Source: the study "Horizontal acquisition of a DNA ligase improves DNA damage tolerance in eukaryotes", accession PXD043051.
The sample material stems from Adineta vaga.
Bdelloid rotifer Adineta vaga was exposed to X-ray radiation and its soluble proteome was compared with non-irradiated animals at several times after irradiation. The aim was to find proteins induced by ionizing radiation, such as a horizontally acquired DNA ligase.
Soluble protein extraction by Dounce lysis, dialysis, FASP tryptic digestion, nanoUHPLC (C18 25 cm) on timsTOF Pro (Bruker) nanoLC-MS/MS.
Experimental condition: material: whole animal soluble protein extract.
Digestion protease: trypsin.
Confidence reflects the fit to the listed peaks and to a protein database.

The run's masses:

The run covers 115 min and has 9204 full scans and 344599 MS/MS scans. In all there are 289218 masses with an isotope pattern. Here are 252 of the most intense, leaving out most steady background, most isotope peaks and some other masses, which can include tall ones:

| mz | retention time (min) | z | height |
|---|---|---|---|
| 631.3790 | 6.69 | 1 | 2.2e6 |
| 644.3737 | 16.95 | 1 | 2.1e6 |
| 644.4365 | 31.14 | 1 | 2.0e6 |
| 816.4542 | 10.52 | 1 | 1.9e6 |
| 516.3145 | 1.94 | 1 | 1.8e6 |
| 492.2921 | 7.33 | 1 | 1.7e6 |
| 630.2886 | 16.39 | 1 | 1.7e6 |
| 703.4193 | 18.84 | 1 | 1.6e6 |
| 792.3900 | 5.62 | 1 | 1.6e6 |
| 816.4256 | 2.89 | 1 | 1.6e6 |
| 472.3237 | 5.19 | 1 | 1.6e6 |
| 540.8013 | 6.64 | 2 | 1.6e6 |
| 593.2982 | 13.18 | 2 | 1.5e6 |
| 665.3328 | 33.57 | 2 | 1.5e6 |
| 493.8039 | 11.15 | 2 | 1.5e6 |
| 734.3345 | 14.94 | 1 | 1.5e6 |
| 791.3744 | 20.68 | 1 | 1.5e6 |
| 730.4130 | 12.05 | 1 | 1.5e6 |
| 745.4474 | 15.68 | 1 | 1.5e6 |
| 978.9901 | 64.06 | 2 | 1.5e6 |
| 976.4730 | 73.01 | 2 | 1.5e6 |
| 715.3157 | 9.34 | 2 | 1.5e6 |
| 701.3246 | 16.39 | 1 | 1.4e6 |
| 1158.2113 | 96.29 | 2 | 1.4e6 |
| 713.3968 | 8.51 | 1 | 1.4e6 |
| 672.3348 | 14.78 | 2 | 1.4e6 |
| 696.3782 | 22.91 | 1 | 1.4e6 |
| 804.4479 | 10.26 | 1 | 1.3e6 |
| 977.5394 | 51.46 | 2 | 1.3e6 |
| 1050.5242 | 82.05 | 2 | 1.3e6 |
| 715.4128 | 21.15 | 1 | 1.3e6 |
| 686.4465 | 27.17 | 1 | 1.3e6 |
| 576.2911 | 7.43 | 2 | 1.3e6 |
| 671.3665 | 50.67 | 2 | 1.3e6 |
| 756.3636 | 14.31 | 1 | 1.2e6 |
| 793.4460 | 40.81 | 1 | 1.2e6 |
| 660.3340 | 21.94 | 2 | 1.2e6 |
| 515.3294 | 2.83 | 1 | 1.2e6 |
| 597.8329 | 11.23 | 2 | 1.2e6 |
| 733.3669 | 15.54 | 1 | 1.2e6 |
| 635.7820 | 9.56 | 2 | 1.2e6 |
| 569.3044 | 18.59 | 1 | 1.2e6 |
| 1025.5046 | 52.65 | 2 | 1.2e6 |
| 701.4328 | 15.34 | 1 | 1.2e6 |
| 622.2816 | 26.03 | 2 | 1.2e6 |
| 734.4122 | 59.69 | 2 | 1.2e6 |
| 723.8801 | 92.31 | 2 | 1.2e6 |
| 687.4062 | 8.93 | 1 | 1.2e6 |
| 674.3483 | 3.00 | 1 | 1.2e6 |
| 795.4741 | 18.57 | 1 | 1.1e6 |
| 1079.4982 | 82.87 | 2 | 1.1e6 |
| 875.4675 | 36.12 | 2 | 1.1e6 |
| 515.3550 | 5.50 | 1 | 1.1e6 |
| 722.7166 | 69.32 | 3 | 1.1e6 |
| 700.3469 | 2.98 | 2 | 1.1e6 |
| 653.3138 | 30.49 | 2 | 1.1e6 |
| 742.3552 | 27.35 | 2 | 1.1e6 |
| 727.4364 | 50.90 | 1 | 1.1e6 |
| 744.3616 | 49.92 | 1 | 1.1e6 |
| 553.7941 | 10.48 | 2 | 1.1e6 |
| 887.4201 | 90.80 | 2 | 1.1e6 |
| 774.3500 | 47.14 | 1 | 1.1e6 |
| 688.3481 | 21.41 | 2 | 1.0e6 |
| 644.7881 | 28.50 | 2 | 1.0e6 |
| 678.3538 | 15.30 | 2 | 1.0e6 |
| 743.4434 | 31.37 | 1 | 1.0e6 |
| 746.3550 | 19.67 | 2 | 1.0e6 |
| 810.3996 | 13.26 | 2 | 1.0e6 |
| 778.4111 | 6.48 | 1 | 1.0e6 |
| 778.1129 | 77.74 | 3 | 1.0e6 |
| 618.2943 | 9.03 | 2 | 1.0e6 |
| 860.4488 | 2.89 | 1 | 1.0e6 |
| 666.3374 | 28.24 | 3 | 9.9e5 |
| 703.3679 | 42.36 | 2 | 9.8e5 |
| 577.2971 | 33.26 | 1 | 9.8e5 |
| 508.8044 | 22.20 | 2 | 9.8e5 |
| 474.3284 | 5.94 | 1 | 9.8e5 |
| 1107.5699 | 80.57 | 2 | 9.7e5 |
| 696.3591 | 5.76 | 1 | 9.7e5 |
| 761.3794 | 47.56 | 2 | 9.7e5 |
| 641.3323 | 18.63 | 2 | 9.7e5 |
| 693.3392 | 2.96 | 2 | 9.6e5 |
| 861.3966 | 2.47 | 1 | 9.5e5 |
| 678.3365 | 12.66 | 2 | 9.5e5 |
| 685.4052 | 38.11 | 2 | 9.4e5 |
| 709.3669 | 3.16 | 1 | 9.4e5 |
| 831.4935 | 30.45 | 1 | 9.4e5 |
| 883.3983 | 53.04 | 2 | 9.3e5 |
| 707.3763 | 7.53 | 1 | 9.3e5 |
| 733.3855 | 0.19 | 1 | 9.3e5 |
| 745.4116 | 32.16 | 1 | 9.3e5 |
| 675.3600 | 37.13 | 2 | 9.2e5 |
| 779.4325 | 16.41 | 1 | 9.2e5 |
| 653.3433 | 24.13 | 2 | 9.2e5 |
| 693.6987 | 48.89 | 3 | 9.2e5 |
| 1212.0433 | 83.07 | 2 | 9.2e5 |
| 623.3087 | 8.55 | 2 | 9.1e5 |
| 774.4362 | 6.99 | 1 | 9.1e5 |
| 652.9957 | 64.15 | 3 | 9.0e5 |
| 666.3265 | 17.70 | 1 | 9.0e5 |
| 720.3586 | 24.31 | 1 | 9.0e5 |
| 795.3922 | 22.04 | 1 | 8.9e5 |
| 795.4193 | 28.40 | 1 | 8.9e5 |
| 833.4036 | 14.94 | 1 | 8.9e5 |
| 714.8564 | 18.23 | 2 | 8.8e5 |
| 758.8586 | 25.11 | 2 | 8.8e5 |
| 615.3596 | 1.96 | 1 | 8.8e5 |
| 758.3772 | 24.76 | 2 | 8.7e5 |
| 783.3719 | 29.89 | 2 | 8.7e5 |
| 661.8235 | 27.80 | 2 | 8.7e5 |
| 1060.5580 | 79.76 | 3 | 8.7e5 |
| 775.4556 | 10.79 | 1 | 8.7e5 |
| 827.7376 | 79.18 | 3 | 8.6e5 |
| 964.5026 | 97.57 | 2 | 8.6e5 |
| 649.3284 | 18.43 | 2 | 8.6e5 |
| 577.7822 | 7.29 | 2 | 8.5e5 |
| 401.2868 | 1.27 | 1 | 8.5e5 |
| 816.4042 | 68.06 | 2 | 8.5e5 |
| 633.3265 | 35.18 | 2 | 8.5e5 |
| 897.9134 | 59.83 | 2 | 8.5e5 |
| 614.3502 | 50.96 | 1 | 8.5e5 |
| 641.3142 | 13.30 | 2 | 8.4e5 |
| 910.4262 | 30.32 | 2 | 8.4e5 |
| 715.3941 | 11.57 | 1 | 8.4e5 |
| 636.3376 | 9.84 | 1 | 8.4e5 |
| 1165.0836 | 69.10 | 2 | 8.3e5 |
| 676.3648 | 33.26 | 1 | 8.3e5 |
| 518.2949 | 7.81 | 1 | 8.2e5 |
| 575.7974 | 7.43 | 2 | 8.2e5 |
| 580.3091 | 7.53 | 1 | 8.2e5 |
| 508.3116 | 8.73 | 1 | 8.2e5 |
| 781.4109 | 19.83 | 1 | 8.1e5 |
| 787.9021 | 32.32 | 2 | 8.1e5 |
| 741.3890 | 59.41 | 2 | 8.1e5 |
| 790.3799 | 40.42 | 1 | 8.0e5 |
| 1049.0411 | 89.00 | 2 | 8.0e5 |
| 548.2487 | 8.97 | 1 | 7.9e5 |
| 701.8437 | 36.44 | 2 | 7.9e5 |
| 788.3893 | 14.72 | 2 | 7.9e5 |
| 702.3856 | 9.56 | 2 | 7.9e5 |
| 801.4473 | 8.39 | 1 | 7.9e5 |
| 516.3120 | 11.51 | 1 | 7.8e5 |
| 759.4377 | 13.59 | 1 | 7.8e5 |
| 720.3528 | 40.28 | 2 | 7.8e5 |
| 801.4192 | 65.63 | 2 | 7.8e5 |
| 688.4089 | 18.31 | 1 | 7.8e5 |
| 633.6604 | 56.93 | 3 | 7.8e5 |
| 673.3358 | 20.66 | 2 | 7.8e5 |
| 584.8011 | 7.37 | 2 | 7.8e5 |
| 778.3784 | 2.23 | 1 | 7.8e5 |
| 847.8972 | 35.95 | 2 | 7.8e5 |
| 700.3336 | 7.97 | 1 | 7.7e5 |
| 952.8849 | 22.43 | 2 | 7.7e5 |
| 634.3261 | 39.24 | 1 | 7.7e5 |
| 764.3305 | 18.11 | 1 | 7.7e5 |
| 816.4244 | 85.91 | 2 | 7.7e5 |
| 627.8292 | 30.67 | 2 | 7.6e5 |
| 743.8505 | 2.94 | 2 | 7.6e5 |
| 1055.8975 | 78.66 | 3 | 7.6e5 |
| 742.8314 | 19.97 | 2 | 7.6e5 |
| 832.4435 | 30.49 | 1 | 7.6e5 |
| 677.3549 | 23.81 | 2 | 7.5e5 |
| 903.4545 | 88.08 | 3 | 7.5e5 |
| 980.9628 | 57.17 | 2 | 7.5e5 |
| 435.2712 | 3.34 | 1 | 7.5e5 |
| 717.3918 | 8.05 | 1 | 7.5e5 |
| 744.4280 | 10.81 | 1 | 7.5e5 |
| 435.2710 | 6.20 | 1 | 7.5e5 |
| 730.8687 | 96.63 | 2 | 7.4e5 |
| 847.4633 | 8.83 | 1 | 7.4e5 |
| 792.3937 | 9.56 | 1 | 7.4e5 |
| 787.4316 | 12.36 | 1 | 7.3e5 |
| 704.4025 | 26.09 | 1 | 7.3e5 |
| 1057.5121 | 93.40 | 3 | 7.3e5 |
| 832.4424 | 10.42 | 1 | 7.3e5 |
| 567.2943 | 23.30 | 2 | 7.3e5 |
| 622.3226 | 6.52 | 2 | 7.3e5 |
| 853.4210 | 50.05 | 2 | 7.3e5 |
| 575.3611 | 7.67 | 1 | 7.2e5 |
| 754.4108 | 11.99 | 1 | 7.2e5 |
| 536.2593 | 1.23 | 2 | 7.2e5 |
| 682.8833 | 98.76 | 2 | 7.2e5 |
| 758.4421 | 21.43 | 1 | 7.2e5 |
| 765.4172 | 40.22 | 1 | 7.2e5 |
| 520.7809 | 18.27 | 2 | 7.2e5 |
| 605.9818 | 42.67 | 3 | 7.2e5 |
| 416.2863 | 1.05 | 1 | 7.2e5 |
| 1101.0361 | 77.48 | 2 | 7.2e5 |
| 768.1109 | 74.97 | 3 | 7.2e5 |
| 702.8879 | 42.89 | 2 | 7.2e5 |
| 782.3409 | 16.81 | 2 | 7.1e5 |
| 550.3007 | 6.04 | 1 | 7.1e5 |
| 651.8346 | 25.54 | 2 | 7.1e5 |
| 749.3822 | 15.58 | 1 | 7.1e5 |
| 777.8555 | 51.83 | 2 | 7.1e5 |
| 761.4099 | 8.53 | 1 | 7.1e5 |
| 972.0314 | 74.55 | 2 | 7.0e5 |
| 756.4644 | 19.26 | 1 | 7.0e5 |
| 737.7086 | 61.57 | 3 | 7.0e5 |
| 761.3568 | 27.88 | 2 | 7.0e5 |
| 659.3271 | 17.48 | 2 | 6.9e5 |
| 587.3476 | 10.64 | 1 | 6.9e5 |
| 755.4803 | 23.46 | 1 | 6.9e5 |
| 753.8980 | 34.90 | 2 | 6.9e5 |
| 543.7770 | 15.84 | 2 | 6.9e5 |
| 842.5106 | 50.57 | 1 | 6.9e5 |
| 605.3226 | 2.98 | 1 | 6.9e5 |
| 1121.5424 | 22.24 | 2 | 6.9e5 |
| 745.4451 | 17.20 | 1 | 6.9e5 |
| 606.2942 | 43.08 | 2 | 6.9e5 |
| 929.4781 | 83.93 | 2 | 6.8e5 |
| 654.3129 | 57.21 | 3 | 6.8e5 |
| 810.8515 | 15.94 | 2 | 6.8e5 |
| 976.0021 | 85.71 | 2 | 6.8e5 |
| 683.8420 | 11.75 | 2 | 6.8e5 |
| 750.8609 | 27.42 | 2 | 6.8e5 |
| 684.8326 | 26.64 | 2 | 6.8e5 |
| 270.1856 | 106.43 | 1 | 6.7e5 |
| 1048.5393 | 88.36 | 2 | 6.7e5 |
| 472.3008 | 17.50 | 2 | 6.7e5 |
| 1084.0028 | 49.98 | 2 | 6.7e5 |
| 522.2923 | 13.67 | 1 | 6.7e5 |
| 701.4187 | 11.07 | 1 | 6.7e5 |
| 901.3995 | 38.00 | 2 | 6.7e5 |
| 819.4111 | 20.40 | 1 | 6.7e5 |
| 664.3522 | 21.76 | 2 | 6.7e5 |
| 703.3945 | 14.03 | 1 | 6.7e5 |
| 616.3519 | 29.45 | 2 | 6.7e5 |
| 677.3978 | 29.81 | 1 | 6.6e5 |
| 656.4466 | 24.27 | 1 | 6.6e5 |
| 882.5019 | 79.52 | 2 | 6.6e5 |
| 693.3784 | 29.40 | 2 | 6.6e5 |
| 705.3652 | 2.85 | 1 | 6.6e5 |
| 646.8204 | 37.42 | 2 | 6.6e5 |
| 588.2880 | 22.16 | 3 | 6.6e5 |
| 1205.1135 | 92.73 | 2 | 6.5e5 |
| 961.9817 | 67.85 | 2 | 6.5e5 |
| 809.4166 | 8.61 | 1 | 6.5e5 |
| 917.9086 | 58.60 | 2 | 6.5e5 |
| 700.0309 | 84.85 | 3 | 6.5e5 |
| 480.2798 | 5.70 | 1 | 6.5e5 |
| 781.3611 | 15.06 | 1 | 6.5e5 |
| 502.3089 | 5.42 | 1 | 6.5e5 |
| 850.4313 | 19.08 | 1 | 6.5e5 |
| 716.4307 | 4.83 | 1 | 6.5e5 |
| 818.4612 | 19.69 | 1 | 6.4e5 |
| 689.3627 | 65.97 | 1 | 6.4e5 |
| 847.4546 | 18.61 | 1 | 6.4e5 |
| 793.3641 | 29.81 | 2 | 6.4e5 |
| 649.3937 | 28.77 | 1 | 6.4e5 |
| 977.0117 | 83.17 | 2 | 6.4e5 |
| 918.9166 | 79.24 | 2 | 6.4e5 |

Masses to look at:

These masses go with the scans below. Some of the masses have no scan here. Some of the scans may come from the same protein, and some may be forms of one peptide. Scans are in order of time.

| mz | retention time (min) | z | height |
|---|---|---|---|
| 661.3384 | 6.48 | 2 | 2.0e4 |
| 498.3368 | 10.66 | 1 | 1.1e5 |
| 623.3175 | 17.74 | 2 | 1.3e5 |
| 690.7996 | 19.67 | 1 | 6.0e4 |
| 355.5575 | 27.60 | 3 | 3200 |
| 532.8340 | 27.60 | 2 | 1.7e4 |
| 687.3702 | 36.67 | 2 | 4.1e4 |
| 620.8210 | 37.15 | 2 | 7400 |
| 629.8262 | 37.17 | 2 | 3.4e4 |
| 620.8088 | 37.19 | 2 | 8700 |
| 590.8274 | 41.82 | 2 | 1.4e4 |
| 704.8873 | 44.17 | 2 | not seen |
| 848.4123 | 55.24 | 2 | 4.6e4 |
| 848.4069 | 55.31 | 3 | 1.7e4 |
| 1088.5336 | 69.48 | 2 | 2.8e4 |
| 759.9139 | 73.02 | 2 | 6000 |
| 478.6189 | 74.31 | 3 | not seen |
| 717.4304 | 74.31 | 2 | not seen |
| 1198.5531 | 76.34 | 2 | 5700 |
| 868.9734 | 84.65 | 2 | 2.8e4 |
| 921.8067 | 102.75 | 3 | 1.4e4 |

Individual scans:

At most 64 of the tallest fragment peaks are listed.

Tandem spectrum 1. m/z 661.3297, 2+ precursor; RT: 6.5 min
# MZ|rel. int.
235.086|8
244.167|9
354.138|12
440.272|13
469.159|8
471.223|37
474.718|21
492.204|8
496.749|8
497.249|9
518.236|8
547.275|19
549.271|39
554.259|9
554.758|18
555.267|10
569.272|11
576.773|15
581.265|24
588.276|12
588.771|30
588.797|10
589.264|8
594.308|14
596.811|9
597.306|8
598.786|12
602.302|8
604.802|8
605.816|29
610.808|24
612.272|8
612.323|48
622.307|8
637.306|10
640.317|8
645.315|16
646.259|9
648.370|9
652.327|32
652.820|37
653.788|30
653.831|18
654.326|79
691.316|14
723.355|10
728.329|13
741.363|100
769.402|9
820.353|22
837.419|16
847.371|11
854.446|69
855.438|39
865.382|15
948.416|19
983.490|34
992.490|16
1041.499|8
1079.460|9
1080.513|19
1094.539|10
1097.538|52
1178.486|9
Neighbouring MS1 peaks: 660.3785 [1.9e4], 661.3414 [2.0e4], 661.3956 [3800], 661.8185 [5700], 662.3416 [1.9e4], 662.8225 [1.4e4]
Hits: none found

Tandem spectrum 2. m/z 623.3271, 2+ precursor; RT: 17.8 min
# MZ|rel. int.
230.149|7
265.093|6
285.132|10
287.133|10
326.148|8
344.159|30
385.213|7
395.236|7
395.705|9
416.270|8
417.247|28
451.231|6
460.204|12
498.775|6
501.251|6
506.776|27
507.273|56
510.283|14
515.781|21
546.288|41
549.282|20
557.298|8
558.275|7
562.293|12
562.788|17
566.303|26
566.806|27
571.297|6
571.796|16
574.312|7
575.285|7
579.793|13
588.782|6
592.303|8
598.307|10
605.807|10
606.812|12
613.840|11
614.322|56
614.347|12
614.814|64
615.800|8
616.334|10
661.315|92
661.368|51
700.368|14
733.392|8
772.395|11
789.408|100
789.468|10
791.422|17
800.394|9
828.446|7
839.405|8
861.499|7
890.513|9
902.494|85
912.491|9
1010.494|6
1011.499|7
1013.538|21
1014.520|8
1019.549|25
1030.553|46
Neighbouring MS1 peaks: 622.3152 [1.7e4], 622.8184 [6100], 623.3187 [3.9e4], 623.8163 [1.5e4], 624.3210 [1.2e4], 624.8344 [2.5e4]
Hits:
* NTQLKDELER, 99%
Peak identities: 287.13 [y2-NH3], 326.15 [b3-H2O], 344.16 [b3], 417.25 [y3], 506.78 [y8-H2O++], 515.78 [y8++], 546.29 [y4], 557.30 [y9-H2O++], 566.30 [y9++], 566.81 [y9++ M+1], 614.32 [parent-H2O++], 614.81 [parent-NH3++], 661.32 [y5], 700.37 [b6], 789.41 [y6], 902.49 [y7], 1030.55 [y8]

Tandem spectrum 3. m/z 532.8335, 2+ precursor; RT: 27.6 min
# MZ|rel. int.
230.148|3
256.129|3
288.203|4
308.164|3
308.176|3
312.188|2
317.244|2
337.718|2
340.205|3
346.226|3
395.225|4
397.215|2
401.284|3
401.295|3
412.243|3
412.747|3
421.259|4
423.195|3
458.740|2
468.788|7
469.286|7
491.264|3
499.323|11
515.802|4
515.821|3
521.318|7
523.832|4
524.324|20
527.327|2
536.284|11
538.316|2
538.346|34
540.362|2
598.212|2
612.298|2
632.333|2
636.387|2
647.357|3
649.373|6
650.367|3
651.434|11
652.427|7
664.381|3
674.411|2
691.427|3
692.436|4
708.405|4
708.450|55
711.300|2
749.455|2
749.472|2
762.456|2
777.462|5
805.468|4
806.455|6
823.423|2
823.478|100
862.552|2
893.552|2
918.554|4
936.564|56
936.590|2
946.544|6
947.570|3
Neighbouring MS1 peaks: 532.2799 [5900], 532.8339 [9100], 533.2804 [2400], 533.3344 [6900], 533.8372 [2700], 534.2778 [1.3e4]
Hits:
* KLDGLHIIR, 99%
Peak identities: 288.20 [y2], 401.28 [y3], 412.24 [y7++], 421.26 [internal GLHI], 468.79 [y8++], 469.29 [y8++ M+1], 499.32 [a5], 521.32 [y4-NH3], 523.83 [parent-H2O++], 524.32 [parent-NH3++], 527.33 [b5], 538.35 [y4], 636.39 [a6], 647.36 [b6-NH3], 651.43 [y5], 664.38 [b6], 691.43 [y6-NH3], 708.45 [y6], 749.47 [a7], 777.46 [b7], 805.47 [y7-H2O], 806.46 [y7-NH3], 823.48 [y7], 918.55 [y8-H2O], 936.56 [y8]

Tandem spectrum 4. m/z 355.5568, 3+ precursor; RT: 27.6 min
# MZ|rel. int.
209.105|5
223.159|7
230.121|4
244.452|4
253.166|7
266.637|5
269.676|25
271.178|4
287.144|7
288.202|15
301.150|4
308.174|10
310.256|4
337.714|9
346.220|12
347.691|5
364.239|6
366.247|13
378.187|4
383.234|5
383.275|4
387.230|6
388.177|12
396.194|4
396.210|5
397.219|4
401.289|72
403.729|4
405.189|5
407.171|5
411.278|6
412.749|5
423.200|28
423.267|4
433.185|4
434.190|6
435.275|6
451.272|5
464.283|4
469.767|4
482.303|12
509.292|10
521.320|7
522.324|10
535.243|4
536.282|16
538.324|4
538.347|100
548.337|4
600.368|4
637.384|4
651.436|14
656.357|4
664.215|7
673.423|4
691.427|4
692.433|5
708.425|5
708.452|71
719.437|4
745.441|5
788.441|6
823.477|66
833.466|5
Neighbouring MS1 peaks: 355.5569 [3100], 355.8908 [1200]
Same neutral mass as scan 3, in a different charge state and at about the same time. The peaks in common include scan 3's y2, y3, y4, y5, y6 and y7.
Hits:
* KLDGLHIIR, 99%
Peak identities: 269.68 [y4++], 271.18 [y2-NH3], 288.20 [y2], 308.17 [internal GLH], 346.22 [y6-NH3++], 383.28 [y3-H2O], 401.29 [y3], 403.73 [y7-NH3++], 423.20 [internal DGLH], 521.32 [y4-NH3], 538.35 [y4], 651.44 [y5], 691.43 [y6-NH3], 708.45 [y6], 823.48 [y7]

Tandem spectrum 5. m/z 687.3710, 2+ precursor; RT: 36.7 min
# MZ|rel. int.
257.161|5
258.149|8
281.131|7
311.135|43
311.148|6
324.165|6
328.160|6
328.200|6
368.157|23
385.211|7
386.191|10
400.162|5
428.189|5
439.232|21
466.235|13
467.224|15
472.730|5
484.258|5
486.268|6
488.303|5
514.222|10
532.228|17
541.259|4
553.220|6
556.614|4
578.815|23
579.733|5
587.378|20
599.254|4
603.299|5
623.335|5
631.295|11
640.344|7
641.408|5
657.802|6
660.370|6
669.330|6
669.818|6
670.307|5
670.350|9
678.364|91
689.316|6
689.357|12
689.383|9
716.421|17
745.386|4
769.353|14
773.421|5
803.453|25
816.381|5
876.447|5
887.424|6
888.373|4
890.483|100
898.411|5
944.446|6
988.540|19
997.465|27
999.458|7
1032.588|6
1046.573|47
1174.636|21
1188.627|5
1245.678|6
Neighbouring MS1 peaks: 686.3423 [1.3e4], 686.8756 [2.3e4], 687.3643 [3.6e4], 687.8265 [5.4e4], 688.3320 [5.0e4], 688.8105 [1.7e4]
Hits:
* QAQGVSSEVEVLK, 99%
Peak identities: 311.14 [b3-NH3], 328.16 [b3], 368.16 [b4-NH3], 467.22 [b5-NH3], 484.26 [b5], 488.30 [y4], 578.82 [y11-H2O++], 587.38 [y5], 623.34 [y12++], 678.36 [parent-H2O++], 716.42 [y6], 769.35 [b8-H2O], 803.45 [y7], 890.48 [y8], 997.47 [b10-H2O], 1046.57 [y10], 1174.64 [y11], 1245.68 [y12]

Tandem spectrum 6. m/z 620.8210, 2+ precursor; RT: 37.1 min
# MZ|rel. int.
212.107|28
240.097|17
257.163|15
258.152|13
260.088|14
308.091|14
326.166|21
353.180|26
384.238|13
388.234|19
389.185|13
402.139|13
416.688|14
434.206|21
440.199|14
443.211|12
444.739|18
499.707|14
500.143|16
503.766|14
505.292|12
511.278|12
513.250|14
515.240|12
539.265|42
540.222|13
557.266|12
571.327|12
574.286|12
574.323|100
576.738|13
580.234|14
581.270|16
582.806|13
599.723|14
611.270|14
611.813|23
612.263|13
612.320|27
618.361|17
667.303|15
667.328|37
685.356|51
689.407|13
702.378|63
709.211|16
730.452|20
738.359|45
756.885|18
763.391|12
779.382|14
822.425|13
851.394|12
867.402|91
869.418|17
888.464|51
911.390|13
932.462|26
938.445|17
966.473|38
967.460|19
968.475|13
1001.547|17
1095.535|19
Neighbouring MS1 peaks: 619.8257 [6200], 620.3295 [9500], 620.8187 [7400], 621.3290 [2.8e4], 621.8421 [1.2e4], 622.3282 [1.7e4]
Hits:
* QE[-18.0106]IWQAEVQK, 90%
Peak identities: 212.11 [a2], 240.10 [b2], 257.16 [y2-H2O], 353.18 [b3], 444.74 [y7++], 539.27 [b4], 574.32 [y5], 611.81 [parent-H2O++], 612.32 [parent-NH3++], 667.33 [b5], 685.36 [y6-NH3], 702.38 [y6], 738.36 [b6], 867.40 [b7], 888.46 [y7], 966.47 [b8], 1001.55 [y8], 1095.54 [y9-NH3]

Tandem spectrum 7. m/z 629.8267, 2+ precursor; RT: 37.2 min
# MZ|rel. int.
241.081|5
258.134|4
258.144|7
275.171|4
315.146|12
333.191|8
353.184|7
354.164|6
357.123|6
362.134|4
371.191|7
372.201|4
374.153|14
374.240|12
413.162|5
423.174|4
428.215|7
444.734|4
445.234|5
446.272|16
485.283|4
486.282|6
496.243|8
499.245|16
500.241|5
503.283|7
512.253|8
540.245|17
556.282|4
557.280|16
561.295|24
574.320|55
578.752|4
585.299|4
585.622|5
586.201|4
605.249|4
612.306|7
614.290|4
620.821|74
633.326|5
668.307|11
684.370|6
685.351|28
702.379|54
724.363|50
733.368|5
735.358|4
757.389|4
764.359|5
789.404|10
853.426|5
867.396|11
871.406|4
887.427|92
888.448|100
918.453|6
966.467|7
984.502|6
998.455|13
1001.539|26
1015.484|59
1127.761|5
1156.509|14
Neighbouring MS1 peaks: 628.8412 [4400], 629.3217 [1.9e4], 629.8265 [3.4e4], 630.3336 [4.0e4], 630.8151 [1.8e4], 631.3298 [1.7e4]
Relative to scan 6, this peptide measures about 18.01 Da heavier. Shared peaks include that scan's y5, y6, y7, y7++ and y8. Moved by the same mass: scan 6's b3 to 371.19, b4 to 557.28.
Hits:
* QEIWQAEVQK, 99%
Peak identities: 241.08 [b2-NH3], 258.14 [y2-NH3], 275.17 [y2], 315.15 [internal WQ], 353.18 [b3-H2O], 354.16 [b3-NH3], 371.19 [b3], 374.24 [y3], 428.22 [internal QAEV], 444.73 [y7++], 503.28 [y4], 540.25 [b4-NH3], 557.28 [b4], 574.32 [y5], 620.82 [parent-H2O++], 668.31 [b5-NH3], 684.37 [y6-H2O], 685.35 [y6-NH3], 702.38 [y6], 867.40 [b7-H2O], 888.45 [y7], 966.47 [b8-H2O], 984.50 [y8-NH3], 1001.54 [y8]

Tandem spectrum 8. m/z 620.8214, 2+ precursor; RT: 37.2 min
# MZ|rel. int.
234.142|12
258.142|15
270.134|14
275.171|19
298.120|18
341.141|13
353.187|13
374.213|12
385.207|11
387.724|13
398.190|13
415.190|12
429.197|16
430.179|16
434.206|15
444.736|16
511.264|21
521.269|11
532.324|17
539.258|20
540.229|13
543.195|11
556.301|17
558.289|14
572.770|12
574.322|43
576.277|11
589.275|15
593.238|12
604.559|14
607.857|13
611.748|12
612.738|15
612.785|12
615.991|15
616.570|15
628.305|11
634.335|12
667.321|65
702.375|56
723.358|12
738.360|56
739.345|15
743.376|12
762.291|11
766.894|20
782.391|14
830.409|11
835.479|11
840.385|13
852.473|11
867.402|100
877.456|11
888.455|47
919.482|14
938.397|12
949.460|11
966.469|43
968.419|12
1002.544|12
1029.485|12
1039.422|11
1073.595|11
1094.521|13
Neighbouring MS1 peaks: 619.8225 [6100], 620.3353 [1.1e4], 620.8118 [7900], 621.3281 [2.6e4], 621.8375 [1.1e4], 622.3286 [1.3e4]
The same precursor as scan 6 and at about the same time. Recurring here: scan 6's b5, b6, b7, b8, y5, y6, y7 and y7++.
Hits:
* QE[-18.0106]IWQAEVQK, 85%
Peak identities: 258.14 [y2-NH3], 275.17 [y2], 353.19 [b3], 444.74 [y7++], 511.26 [a4], 539.26 [b4], 556.30 [y5-H2O], 574.32 [y5], 667.32 [b5], 702.38 [y6], 738.36 [b6], 867.40 [b7], 888.46 [y7], 949.46 [b8-NH3], 966.47 [b8], 1094.52 [b9]

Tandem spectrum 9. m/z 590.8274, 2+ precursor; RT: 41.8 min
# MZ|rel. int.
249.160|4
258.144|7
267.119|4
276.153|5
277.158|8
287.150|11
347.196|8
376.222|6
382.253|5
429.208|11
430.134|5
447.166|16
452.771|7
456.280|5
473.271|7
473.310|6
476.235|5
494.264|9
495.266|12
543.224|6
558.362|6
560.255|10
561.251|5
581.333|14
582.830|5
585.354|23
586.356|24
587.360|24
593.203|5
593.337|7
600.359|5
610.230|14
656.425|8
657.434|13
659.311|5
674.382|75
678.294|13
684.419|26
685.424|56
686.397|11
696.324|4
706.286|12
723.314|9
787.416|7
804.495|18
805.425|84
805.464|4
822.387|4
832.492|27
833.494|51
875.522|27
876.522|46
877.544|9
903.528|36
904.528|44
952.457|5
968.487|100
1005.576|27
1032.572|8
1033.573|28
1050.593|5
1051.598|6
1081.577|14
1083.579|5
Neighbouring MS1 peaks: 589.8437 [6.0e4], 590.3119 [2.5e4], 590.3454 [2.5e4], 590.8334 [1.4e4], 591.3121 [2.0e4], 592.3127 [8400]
Hits:
* VLYMSNNIVK, 65%
* VLYMSNNLVK, 30%
Peak identities, taking the likeliest candidate: 376.22 [b3], 429.21 [internal SNNI], 447.17 [internal MSNN], 456.28 [y4-NH3], 473.31 [y4], 476.24 [y8-NH3++], 587.36 [y5], 674.38 [y6], 787.42 [y7-H2O], 805.43 [y7], 822.39 [b7], 968.49 [y8], 1081.58 [y9]

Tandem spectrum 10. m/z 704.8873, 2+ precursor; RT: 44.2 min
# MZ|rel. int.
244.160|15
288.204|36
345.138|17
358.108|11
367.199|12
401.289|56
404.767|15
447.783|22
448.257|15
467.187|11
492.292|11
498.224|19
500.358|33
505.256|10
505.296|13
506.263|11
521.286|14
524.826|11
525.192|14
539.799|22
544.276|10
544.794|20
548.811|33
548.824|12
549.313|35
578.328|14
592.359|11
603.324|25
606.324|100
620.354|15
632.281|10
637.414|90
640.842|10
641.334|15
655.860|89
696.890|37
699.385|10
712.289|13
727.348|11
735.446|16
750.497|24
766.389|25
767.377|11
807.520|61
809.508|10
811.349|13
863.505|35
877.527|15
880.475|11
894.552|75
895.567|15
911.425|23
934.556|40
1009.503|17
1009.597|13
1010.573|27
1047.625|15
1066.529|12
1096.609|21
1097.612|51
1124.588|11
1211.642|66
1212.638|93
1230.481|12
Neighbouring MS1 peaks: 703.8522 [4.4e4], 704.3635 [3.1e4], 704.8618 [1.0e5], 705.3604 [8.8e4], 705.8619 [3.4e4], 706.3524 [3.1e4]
Hits:
* ETMLAQAAIHVPK, 70%
Peak identities: 735.45 [y7], 863.51 [y8], 1047.63 [y10], 1066.53 [b10]
Likely also present: VVDSDSGLHVILR, 2+, precursor 705.39. Ions: 288.20 [y2], 637.41 [y5], 750.50 [y6], 807.52 [y7], 894.55 [y8], 1096.61 [y10]

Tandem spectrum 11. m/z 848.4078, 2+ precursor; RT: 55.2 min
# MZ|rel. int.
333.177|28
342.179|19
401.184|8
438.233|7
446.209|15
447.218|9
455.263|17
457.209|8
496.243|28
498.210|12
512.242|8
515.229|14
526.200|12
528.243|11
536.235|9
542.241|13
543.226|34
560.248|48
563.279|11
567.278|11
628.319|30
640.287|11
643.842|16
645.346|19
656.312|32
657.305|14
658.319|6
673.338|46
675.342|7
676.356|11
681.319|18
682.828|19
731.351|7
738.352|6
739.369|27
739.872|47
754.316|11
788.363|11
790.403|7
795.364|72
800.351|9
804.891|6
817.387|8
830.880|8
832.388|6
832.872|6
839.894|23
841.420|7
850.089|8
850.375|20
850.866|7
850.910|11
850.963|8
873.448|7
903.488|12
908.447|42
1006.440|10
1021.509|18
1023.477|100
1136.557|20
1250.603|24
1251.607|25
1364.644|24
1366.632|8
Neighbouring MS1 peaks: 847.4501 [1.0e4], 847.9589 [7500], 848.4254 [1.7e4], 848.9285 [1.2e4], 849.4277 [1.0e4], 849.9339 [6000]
Hits:
* SMLNNIDINNAYADK, 75%
Peak identities: 333.18 [y3], 342.18 [internal LNN], 446.21 [b4], 455.26 [internal LNNI], 496.24 [y4], 512.24 [y9++], 542.24 [b5-H2O], 543.23 [b5-NH3], 560.25 [b5], 567.28 [y5], 656.31 [b6-NH3], 673.34 [b6], 681.32 [y6], 682.83 [y12++], 739.37 [y13++], 739.87 [y13++ M+1], 788.36 [b7], 795.36 [y7], 804.89 [y14++], 839.89 [parent-NH3++], 908.45 [y8], 1006.44 [y9-NH3], 1023.48 [y9], 1136.56 [y10], 1250.60 [y11], 1251.61 [y11 M+1], 1364.64 [y12]

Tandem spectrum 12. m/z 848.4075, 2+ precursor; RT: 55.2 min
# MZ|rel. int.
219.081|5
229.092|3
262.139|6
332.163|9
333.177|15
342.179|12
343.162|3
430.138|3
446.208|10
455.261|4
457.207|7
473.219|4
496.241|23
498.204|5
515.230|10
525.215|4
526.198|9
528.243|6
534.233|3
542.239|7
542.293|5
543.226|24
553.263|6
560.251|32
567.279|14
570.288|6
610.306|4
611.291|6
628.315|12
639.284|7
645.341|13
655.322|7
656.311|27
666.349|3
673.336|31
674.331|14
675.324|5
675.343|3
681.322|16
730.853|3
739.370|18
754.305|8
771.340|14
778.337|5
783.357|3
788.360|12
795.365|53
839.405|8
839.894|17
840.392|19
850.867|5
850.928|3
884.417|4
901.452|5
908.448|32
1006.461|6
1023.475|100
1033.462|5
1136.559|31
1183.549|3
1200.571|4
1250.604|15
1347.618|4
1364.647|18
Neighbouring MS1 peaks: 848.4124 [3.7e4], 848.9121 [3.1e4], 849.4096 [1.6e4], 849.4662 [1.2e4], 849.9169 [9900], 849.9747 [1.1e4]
Hits:
* SMLNNIDINNAYADK, 75%
Peak identities: 219.08 [b2], 229.09 [internal NN], 262.14 [y2], 332.16 [b3], 333.18 [y3], 342.18 [internal LNN], 343.16 [internal NID], 446.21 [b4], 455.26 [internal LNNI], 457.21 [internal NNID], 473.22 [internal MLNN], 496.24 [y4], 542.24 [b5-H2O], 543.23 [b5-NH3], 560.25 [b5], 567.28 [y5], 645.34 [a6], 655.32 [b6-H2O], 656.31 [b6-NH3], 673.34 [b6], 681.32 [y6], 730.85 [y13-NH3++], 739.37 [y13++], 771.34 [b7-NH3], 778.34 [y7-NH3], 788.36 [b7], 795.37 [y7], 839.41 [parent-H2O++], 839.89 [parent-NH3++], 840.39 [parent-NH3++ M+1], 884.42 [b8-NH3], 901.45 [b8], 908.45 [y8], 1023.48 [y9], 1136.56 [y10], 1183.55 [b11-NH3], 1200.57 [b11], 1250.60 [y11], 1347.62 [y12-NH3], 1364.65 [y12]

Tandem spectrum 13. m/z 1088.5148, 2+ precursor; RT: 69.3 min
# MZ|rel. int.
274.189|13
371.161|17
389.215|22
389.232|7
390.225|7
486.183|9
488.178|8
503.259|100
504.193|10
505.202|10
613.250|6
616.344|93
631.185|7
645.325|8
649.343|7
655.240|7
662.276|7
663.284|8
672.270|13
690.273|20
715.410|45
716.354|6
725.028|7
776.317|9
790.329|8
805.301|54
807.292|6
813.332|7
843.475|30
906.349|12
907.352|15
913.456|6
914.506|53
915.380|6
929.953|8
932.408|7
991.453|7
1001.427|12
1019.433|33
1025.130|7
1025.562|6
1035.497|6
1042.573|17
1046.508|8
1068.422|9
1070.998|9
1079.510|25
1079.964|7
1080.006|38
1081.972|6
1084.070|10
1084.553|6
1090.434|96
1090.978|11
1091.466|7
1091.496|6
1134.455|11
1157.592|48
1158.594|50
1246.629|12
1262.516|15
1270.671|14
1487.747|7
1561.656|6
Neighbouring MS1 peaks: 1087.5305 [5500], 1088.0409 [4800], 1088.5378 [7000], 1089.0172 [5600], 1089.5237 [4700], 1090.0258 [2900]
Hits:
* TSEADWDTIDQAQVINDVR, 99%
Peak identities: 274.19 [y2], 371.16 [b4-H2O], 389.22 [y3], 486.18 [b5-H2O], 488.18 [internal ADWD], 503.26 [y4], 504.19 [b5], 616.34 [y5], 662.28 [a6], 672.27 [b6-H2O], 690.27 [b6], 715.41 [y6], 805.30 [b7], 843.48 [y7], 906.35 [b8], 914.51 [y8], 929.95 [y16++], 1001.43 [b9-H2O], 1019.43 [b9], 1042.57 [y9], 1079.51 [parent-H2O++], 1080.01 [parent-NH3++], 1134.46 [b10], 1157.59 [y10], 1158.59 [y10 M+1], 1262.52 [b11], 1270.67 [y11]

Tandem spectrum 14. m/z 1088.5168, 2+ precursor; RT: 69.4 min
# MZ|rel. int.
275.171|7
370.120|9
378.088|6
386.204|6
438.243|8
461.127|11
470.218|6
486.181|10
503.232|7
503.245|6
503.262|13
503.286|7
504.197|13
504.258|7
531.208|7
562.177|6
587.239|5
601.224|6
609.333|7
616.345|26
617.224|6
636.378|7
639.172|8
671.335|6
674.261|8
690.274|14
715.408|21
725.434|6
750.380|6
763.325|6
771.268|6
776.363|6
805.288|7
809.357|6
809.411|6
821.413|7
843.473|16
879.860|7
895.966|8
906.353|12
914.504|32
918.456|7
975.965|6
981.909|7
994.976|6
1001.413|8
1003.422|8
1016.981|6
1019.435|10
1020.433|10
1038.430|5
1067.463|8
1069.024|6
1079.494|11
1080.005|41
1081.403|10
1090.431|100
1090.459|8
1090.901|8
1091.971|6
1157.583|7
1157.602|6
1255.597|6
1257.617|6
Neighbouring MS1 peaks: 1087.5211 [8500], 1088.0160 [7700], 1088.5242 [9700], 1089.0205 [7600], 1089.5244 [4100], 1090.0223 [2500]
Same precursor as scan 13 and at about the same time. Shared peaks include scan 13's b8, b9, y4, y5, y6, y7, y8 and y10.
Hits:
* TSEADWDTIDQAQVINDVR, 99%
Peak identities: 486.18 [b5-H2O], 503.26 [y4], 504.20 [b5], 616.35 [y5], 690.27 [b6], 715.41 [y6], 805.29 [b7], 843.47 [y7], 906.35 [b8], 914.50 [y8], 1001.41 [b9-H2O], 1019.44 [b9], 1020.43 [b9 M+1], 1079.49 [parent-H2O++], 1080.01 [parent-NH3++], 1157.58 [y10]

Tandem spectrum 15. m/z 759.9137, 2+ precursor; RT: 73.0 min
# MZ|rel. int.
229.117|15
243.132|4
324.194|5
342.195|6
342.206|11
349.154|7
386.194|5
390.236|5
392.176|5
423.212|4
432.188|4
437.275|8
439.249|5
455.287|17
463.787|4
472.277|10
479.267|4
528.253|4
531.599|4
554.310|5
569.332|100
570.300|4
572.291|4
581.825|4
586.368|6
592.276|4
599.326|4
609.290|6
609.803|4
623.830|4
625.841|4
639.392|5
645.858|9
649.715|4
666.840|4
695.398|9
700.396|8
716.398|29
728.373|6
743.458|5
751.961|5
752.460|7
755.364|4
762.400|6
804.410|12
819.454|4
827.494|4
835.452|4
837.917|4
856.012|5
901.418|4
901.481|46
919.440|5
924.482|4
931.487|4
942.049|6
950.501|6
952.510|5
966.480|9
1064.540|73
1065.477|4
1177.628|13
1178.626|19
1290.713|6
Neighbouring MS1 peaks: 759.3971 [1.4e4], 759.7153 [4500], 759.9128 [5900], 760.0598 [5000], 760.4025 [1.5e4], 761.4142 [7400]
Hits:
* EVLLYGQFPPIDK, 99%
Peak identities: 229.12 [b2], 324.19 [b3-H2O], 342.21 [b3], 349.15 [internal YGQ], 437.28 [b4-H2O], 455.29 [b4], 472.28 [y4], 569.33 [y5], 645.86 [y11++], 695.40 [y12++], 716.40 [y6], 901.48 [y8], 950.50 [b8], 1064.54 [y9], 1177.63 [y10], 1178.63 [y10 M+1], 1290.71 [y11]

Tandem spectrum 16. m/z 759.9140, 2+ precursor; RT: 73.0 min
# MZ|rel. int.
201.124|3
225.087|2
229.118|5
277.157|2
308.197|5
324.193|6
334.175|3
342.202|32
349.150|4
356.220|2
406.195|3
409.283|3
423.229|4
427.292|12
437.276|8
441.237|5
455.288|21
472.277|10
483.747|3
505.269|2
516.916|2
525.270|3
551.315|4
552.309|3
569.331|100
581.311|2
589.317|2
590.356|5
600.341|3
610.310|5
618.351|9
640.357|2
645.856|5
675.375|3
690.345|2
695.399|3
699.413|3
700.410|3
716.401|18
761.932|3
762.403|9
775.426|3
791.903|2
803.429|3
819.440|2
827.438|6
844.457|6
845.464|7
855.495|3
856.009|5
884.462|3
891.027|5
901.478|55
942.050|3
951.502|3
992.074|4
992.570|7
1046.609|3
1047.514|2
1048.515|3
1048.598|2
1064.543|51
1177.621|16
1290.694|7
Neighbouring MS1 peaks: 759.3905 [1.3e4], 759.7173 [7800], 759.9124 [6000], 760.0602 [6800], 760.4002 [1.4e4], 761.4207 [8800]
Same precursor as scan 15 and at about the same time. The peaks in common include scan 15's y5, y6, y8, y9, y10, y11, y11++ and y12++.
Hits:
* EVLLYGQFPPIDK, 99%
Peak identities: 201.12 [a2], 229.12 [b2], 277.16 [internal LY], 308.20 [internal PPI], 324.19 [b3-H2O], 334.18 [internal LYG], 342.20 [b3], 349.15 [internal YGQ], 427.29 [a4], 437.28 [b4-H2O], 455.29 [b4], 472.28 [y4], 551.32 [y5-H2O], 552.31 [y5-NH3], 569.33 [y5], 589.32 [y10++], 590.36 [a5], 600.34 [b5-H2O], 618.35 [b5], 645.86 [y11++], 675.38 [b6], 695.40 [y12++], 716.40 [y6], 803.43 [b7], 827.44 [y7-NH3], 844.46 [y7], 884.46 [y8-NH3], 901.48 [y8], 1047.51 [y9-NH3], 1048.52 [y9-NH3 M+1], 1064.54 [y9], 1177.62 [y10], 1290.69 [y11]

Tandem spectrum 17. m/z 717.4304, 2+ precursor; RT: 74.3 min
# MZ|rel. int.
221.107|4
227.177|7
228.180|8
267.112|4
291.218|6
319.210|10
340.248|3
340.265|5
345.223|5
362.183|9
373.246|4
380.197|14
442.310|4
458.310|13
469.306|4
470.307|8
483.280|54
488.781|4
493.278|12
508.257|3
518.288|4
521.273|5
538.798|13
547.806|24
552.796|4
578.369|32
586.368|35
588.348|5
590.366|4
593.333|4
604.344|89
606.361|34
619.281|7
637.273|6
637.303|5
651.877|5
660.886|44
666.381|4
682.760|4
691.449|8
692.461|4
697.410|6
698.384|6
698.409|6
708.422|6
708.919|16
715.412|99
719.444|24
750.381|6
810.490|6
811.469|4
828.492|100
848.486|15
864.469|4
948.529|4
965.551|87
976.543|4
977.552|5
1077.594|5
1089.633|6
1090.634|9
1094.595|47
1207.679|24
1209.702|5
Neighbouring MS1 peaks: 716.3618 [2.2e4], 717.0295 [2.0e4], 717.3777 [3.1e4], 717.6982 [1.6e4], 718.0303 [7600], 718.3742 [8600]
Hits:
* LLLEHLEQLVAR, 99%
Peak identities: 227.18 [b2], 340.27 [b3], 345.22 [y3], 458.31 [y4], 469.31 [b4], 483.28 [y8++], 488.78 [b8++], 493.28 [internal LLEH], 538.80 [y9-H2O++], 547.81 [y9++], 578.37 [a5], 586.37 [y5], 588.35 [b5-H2O], 604.34 [y10++], 606.36 [b5], 651.88 [y11-H2O++], 660.89 [y11++], 691.45 [a6], 697.41 [y6-H2O], 698.38 [y6-NH3], 708.42 [parent-H2O++], 708.92 [parent-NH3++], 715.41 [y6], 719.44 [b6], 810.49 [y7-H2O], 811.47 [y7-NH3], 828.49 [y7], 848.49 [b7], 948.53 [y8-NH3], 965.55 [y8], 976.54 [b8], 1089.63 [b9], 1094.60 [y9], 1207.68 [y10]

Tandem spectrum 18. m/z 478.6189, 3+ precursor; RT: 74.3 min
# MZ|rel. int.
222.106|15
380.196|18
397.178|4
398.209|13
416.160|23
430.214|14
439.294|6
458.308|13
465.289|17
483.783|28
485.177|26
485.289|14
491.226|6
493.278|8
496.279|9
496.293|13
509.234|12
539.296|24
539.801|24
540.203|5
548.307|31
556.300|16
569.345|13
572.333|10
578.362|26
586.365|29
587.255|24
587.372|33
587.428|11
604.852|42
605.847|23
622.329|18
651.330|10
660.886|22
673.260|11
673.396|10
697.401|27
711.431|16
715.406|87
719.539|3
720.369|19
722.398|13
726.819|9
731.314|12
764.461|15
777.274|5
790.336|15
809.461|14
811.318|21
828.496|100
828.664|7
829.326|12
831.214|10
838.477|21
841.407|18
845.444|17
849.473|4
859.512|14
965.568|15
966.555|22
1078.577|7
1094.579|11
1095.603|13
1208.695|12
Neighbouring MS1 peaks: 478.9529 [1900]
The same neutral mass as scan 17, at another charge and at about the same time. Shared peaks include that scan's y4, y5, y6, y7, y8, y9 and y11++.
Hits:
* LLLEHLEQLVAR, 99%
Peak identities: 458.31 [y4], 493.28 [internal LLEH], 509.23 [internal EHLE], 539.30 [y9-NH3++], 539.80 [y9-NH3++ M+1], 569.35 [y5-NH3], 586.37 [y5], 660.89 [y11++], 697.40 [y6-H2O], 715.41 [y6], 828.50 [y7], 965.57 [y8], 1094.58 [y9]

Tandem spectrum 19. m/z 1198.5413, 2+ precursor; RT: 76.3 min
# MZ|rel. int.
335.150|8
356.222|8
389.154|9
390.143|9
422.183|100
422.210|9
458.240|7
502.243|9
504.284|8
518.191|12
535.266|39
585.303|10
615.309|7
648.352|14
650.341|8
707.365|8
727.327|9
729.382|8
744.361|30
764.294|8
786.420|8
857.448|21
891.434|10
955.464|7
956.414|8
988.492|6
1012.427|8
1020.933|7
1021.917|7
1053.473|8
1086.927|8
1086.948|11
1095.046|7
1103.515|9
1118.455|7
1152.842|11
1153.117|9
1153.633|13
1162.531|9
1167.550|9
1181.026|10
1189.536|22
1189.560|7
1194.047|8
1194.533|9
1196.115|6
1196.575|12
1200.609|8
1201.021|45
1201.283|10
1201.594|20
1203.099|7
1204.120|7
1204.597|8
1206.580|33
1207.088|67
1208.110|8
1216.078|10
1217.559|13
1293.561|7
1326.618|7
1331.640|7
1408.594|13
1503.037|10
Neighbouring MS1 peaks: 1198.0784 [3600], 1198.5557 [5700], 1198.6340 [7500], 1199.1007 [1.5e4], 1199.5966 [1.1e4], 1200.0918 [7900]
Hits:
* LIEMQELMDNQC[+57.0215]NELISC[+57.0215]R, 99%
Peak identities: 335.15 [y2], 356.22 [b3], 422.18 [y3], 518.19 [internal EMQE], 535.27 [y4], 615.31 [b5], 648.35 [y5], 727.33 [b6-NH3], 744.36 [b6], 857.45 [b7], 891.43 [y7], 988.49 [b8], 1012.43 [y16-NH3++], 1020.93 [y16++], 1103.52 [b9], 1189.54 [parent-H2O++], 1189.56 [a10], 1217.56 [b10], 1293.56 [y10], 1408.59 [y11]

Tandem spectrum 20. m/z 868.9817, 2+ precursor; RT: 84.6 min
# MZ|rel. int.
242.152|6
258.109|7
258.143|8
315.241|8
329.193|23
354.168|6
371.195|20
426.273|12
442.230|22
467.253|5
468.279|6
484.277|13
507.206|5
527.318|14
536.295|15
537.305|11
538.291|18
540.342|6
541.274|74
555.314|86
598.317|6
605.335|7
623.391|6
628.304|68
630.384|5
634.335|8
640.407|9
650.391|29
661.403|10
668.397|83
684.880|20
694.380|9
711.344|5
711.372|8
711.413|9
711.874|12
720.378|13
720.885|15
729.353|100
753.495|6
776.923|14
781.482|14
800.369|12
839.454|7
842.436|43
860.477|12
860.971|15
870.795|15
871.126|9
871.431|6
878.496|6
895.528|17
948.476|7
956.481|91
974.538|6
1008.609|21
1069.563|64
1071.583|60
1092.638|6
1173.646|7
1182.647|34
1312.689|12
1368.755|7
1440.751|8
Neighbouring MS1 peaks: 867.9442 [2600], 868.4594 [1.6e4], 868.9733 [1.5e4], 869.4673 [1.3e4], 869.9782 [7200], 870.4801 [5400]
Hits:
* LAIQEILNLTSPDGPR, 99%
Peak identities: 242.15 [internal IQ], 258.11 [internal QE], 329.19 [y3], 371.20 [internal IQE], 426.27 [b4], 442.23 [internal AIQE], 484.28 [internal IQEI], 527.32 [a5], 537.31 [b5-H2O], 538.29 [b5-NH3], 541.27 [y5], 555.31 [b5], 628.30 [y6], 640.41 [a6], 650.39 [b6-H2O], 668.40 [b6], 711.34 [y7-H2O], 711.37 [y13-H2O++], 711.87 [y13-H2O++ M+1], 720.38 [y13++], 720.89 [y13++ M+1], 729.35 [y7], 776.92 [y14++], 781.48 [b7], 842.44 [y8], 878.50 [b8-NH3], 895.53 [b8], 956.48 [y9], 1008.61 [b9], 1069.56 [y10], 1092.64 [b10-NH3], 1182.65 [y11]

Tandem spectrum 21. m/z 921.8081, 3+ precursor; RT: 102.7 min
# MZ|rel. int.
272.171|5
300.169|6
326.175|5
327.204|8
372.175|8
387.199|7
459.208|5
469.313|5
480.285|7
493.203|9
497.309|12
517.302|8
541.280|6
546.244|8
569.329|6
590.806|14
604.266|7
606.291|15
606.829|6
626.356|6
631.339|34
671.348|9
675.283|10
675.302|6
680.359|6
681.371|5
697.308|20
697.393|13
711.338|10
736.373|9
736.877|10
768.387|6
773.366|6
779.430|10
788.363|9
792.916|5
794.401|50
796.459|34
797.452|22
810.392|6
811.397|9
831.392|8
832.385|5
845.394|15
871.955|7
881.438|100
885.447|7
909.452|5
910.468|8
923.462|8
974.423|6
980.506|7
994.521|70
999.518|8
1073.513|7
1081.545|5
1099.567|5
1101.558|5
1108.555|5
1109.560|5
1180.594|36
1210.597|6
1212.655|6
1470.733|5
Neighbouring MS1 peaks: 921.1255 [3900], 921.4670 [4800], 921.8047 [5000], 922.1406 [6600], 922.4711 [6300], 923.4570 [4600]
Hits:
* NLVGLEAVSDTLEELWISYNQIEK, 99%
Peak identities: 300.17 [internal LW], 327.20 [b3], 372.18 [internal LEE], 459.21 [internal DTLE], 469.31 [a5], 480.29 [b5-NH3], 493.20 [internal SYNQ], 497.31 [b5], 517.30 [y4], 590.81 [y9++], 626.36 [b6], 631.34 [y5], 680.36 [b7-NH3], 697.39 [b7], 779.43 [b8-NH3], 794.40 [y6], 796.46 [b8], 881.44 [y7], 980.51 [b10-H2O], 994.52 [y8], 1081.55 [b11-H2O], 1099.57 [b11], 1180.59 [y9], 1210.60 [y21-NH3++], 1212.66 [b12], 1470.73 [b14]
Likely also present: LDTLC[+57.0215]DLYETLTITQAVIFC[+57.0215]NTR, 3+, precursor 920.79. Ions: 697.31 [y5], 810.39 [y6], 831.39 [b7], 1108.56 [y9]

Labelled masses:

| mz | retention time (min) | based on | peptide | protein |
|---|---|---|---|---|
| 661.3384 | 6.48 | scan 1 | not assigned | - |
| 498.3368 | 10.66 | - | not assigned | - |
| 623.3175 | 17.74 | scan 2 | NTQLKDELER | SAM domain-containing protein (A0A813UYS7) |
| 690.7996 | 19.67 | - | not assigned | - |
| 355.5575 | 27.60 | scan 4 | KLDGLHIIR | Dynein axonemal light chain 1 (A0A819L226) |
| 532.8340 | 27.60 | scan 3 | KLDGLHIIR | Dynein axonemal light chain 1 (A0A819L226) |
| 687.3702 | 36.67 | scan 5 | QAQGVSSEVEVLK | SAM domain-containing protein (A0A813UYS7) |
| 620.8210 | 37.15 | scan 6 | QE[-18.0106]IWQAEVQK | Dynein axonemal light chain 1 (A0A819L226) |
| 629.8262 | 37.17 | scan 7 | QEIWQAEVQK | Dynein axonemal light chain 1 (A0A819L226) |
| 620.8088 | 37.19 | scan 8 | QE[-18.0106]IWQAEVQK | Dynein axonemal light chain 1 (A0A819L226) |
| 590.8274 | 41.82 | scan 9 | VLYMSNNIVK (I or L uncertain) | Dynein axonemal light chain 1 (A0A819L226) |
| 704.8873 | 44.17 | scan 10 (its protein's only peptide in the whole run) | ETMLAQAAIHVPK (uncertain) | Proline-rich protein PRCC (A0A816B9D4), if the peptide is right (rests on one peptide) |
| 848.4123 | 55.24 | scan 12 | SMLNNIDINNAYADK (uncertain) | - |
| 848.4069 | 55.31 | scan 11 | SMLNNIDINNAYADK (uncertain) | - |
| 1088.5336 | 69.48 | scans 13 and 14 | TSEADWDTIDQAQVINDVR | a variant or close relative of SAM domain-containing protein (A0A813UYS7) |
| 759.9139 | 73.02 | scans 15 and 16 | EVLLYGQFPPIDK | Dynein axonemal light chain 1 (A0A819L226) |
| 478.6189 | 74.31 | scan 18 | LLLEHLEQLVAR | SAM domain-containing protein (A0A813UYS7) |
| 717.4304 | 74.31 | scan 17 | LLLEHLEQLVAR | SAM domain-containing protein (A0A813UYS7) |
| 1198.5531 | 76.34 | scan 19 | LIEMQELMDNQC[+57.0215]NELISC[+57.0215]R | SAM domain-containing protein (A0A813UYS7) |
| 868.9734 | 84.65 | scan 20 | LAIQEILNLTSPDGPR | SAM domain-containing protein (A0A813UYS7) |
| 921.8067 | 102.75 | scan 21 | NLVGLEAVSDTLEELWISYNQIEK | Dynein axonemal light chain 1 (A0A819L226) |

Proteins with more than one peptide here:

- Scans 2, 5, 13, 14, 17, 18, 19 and 20: 6 peptides of SAM domain-containing protein (JYZ213_LOCUS6969, A0A813UYS7, Adineta steineri) or of its close relatives.
- Scans 3, 4, 6, 7, 8, 9, 15, 16 and 21: 5 peptides of Dynein axonemal light chain 1 (IZO911_LOCUS22286, A0A819L226, Adineta steineri). These scans cover residues 28-40, 85-108, 120-129, 165-174 and 181-189 of its 195 residues.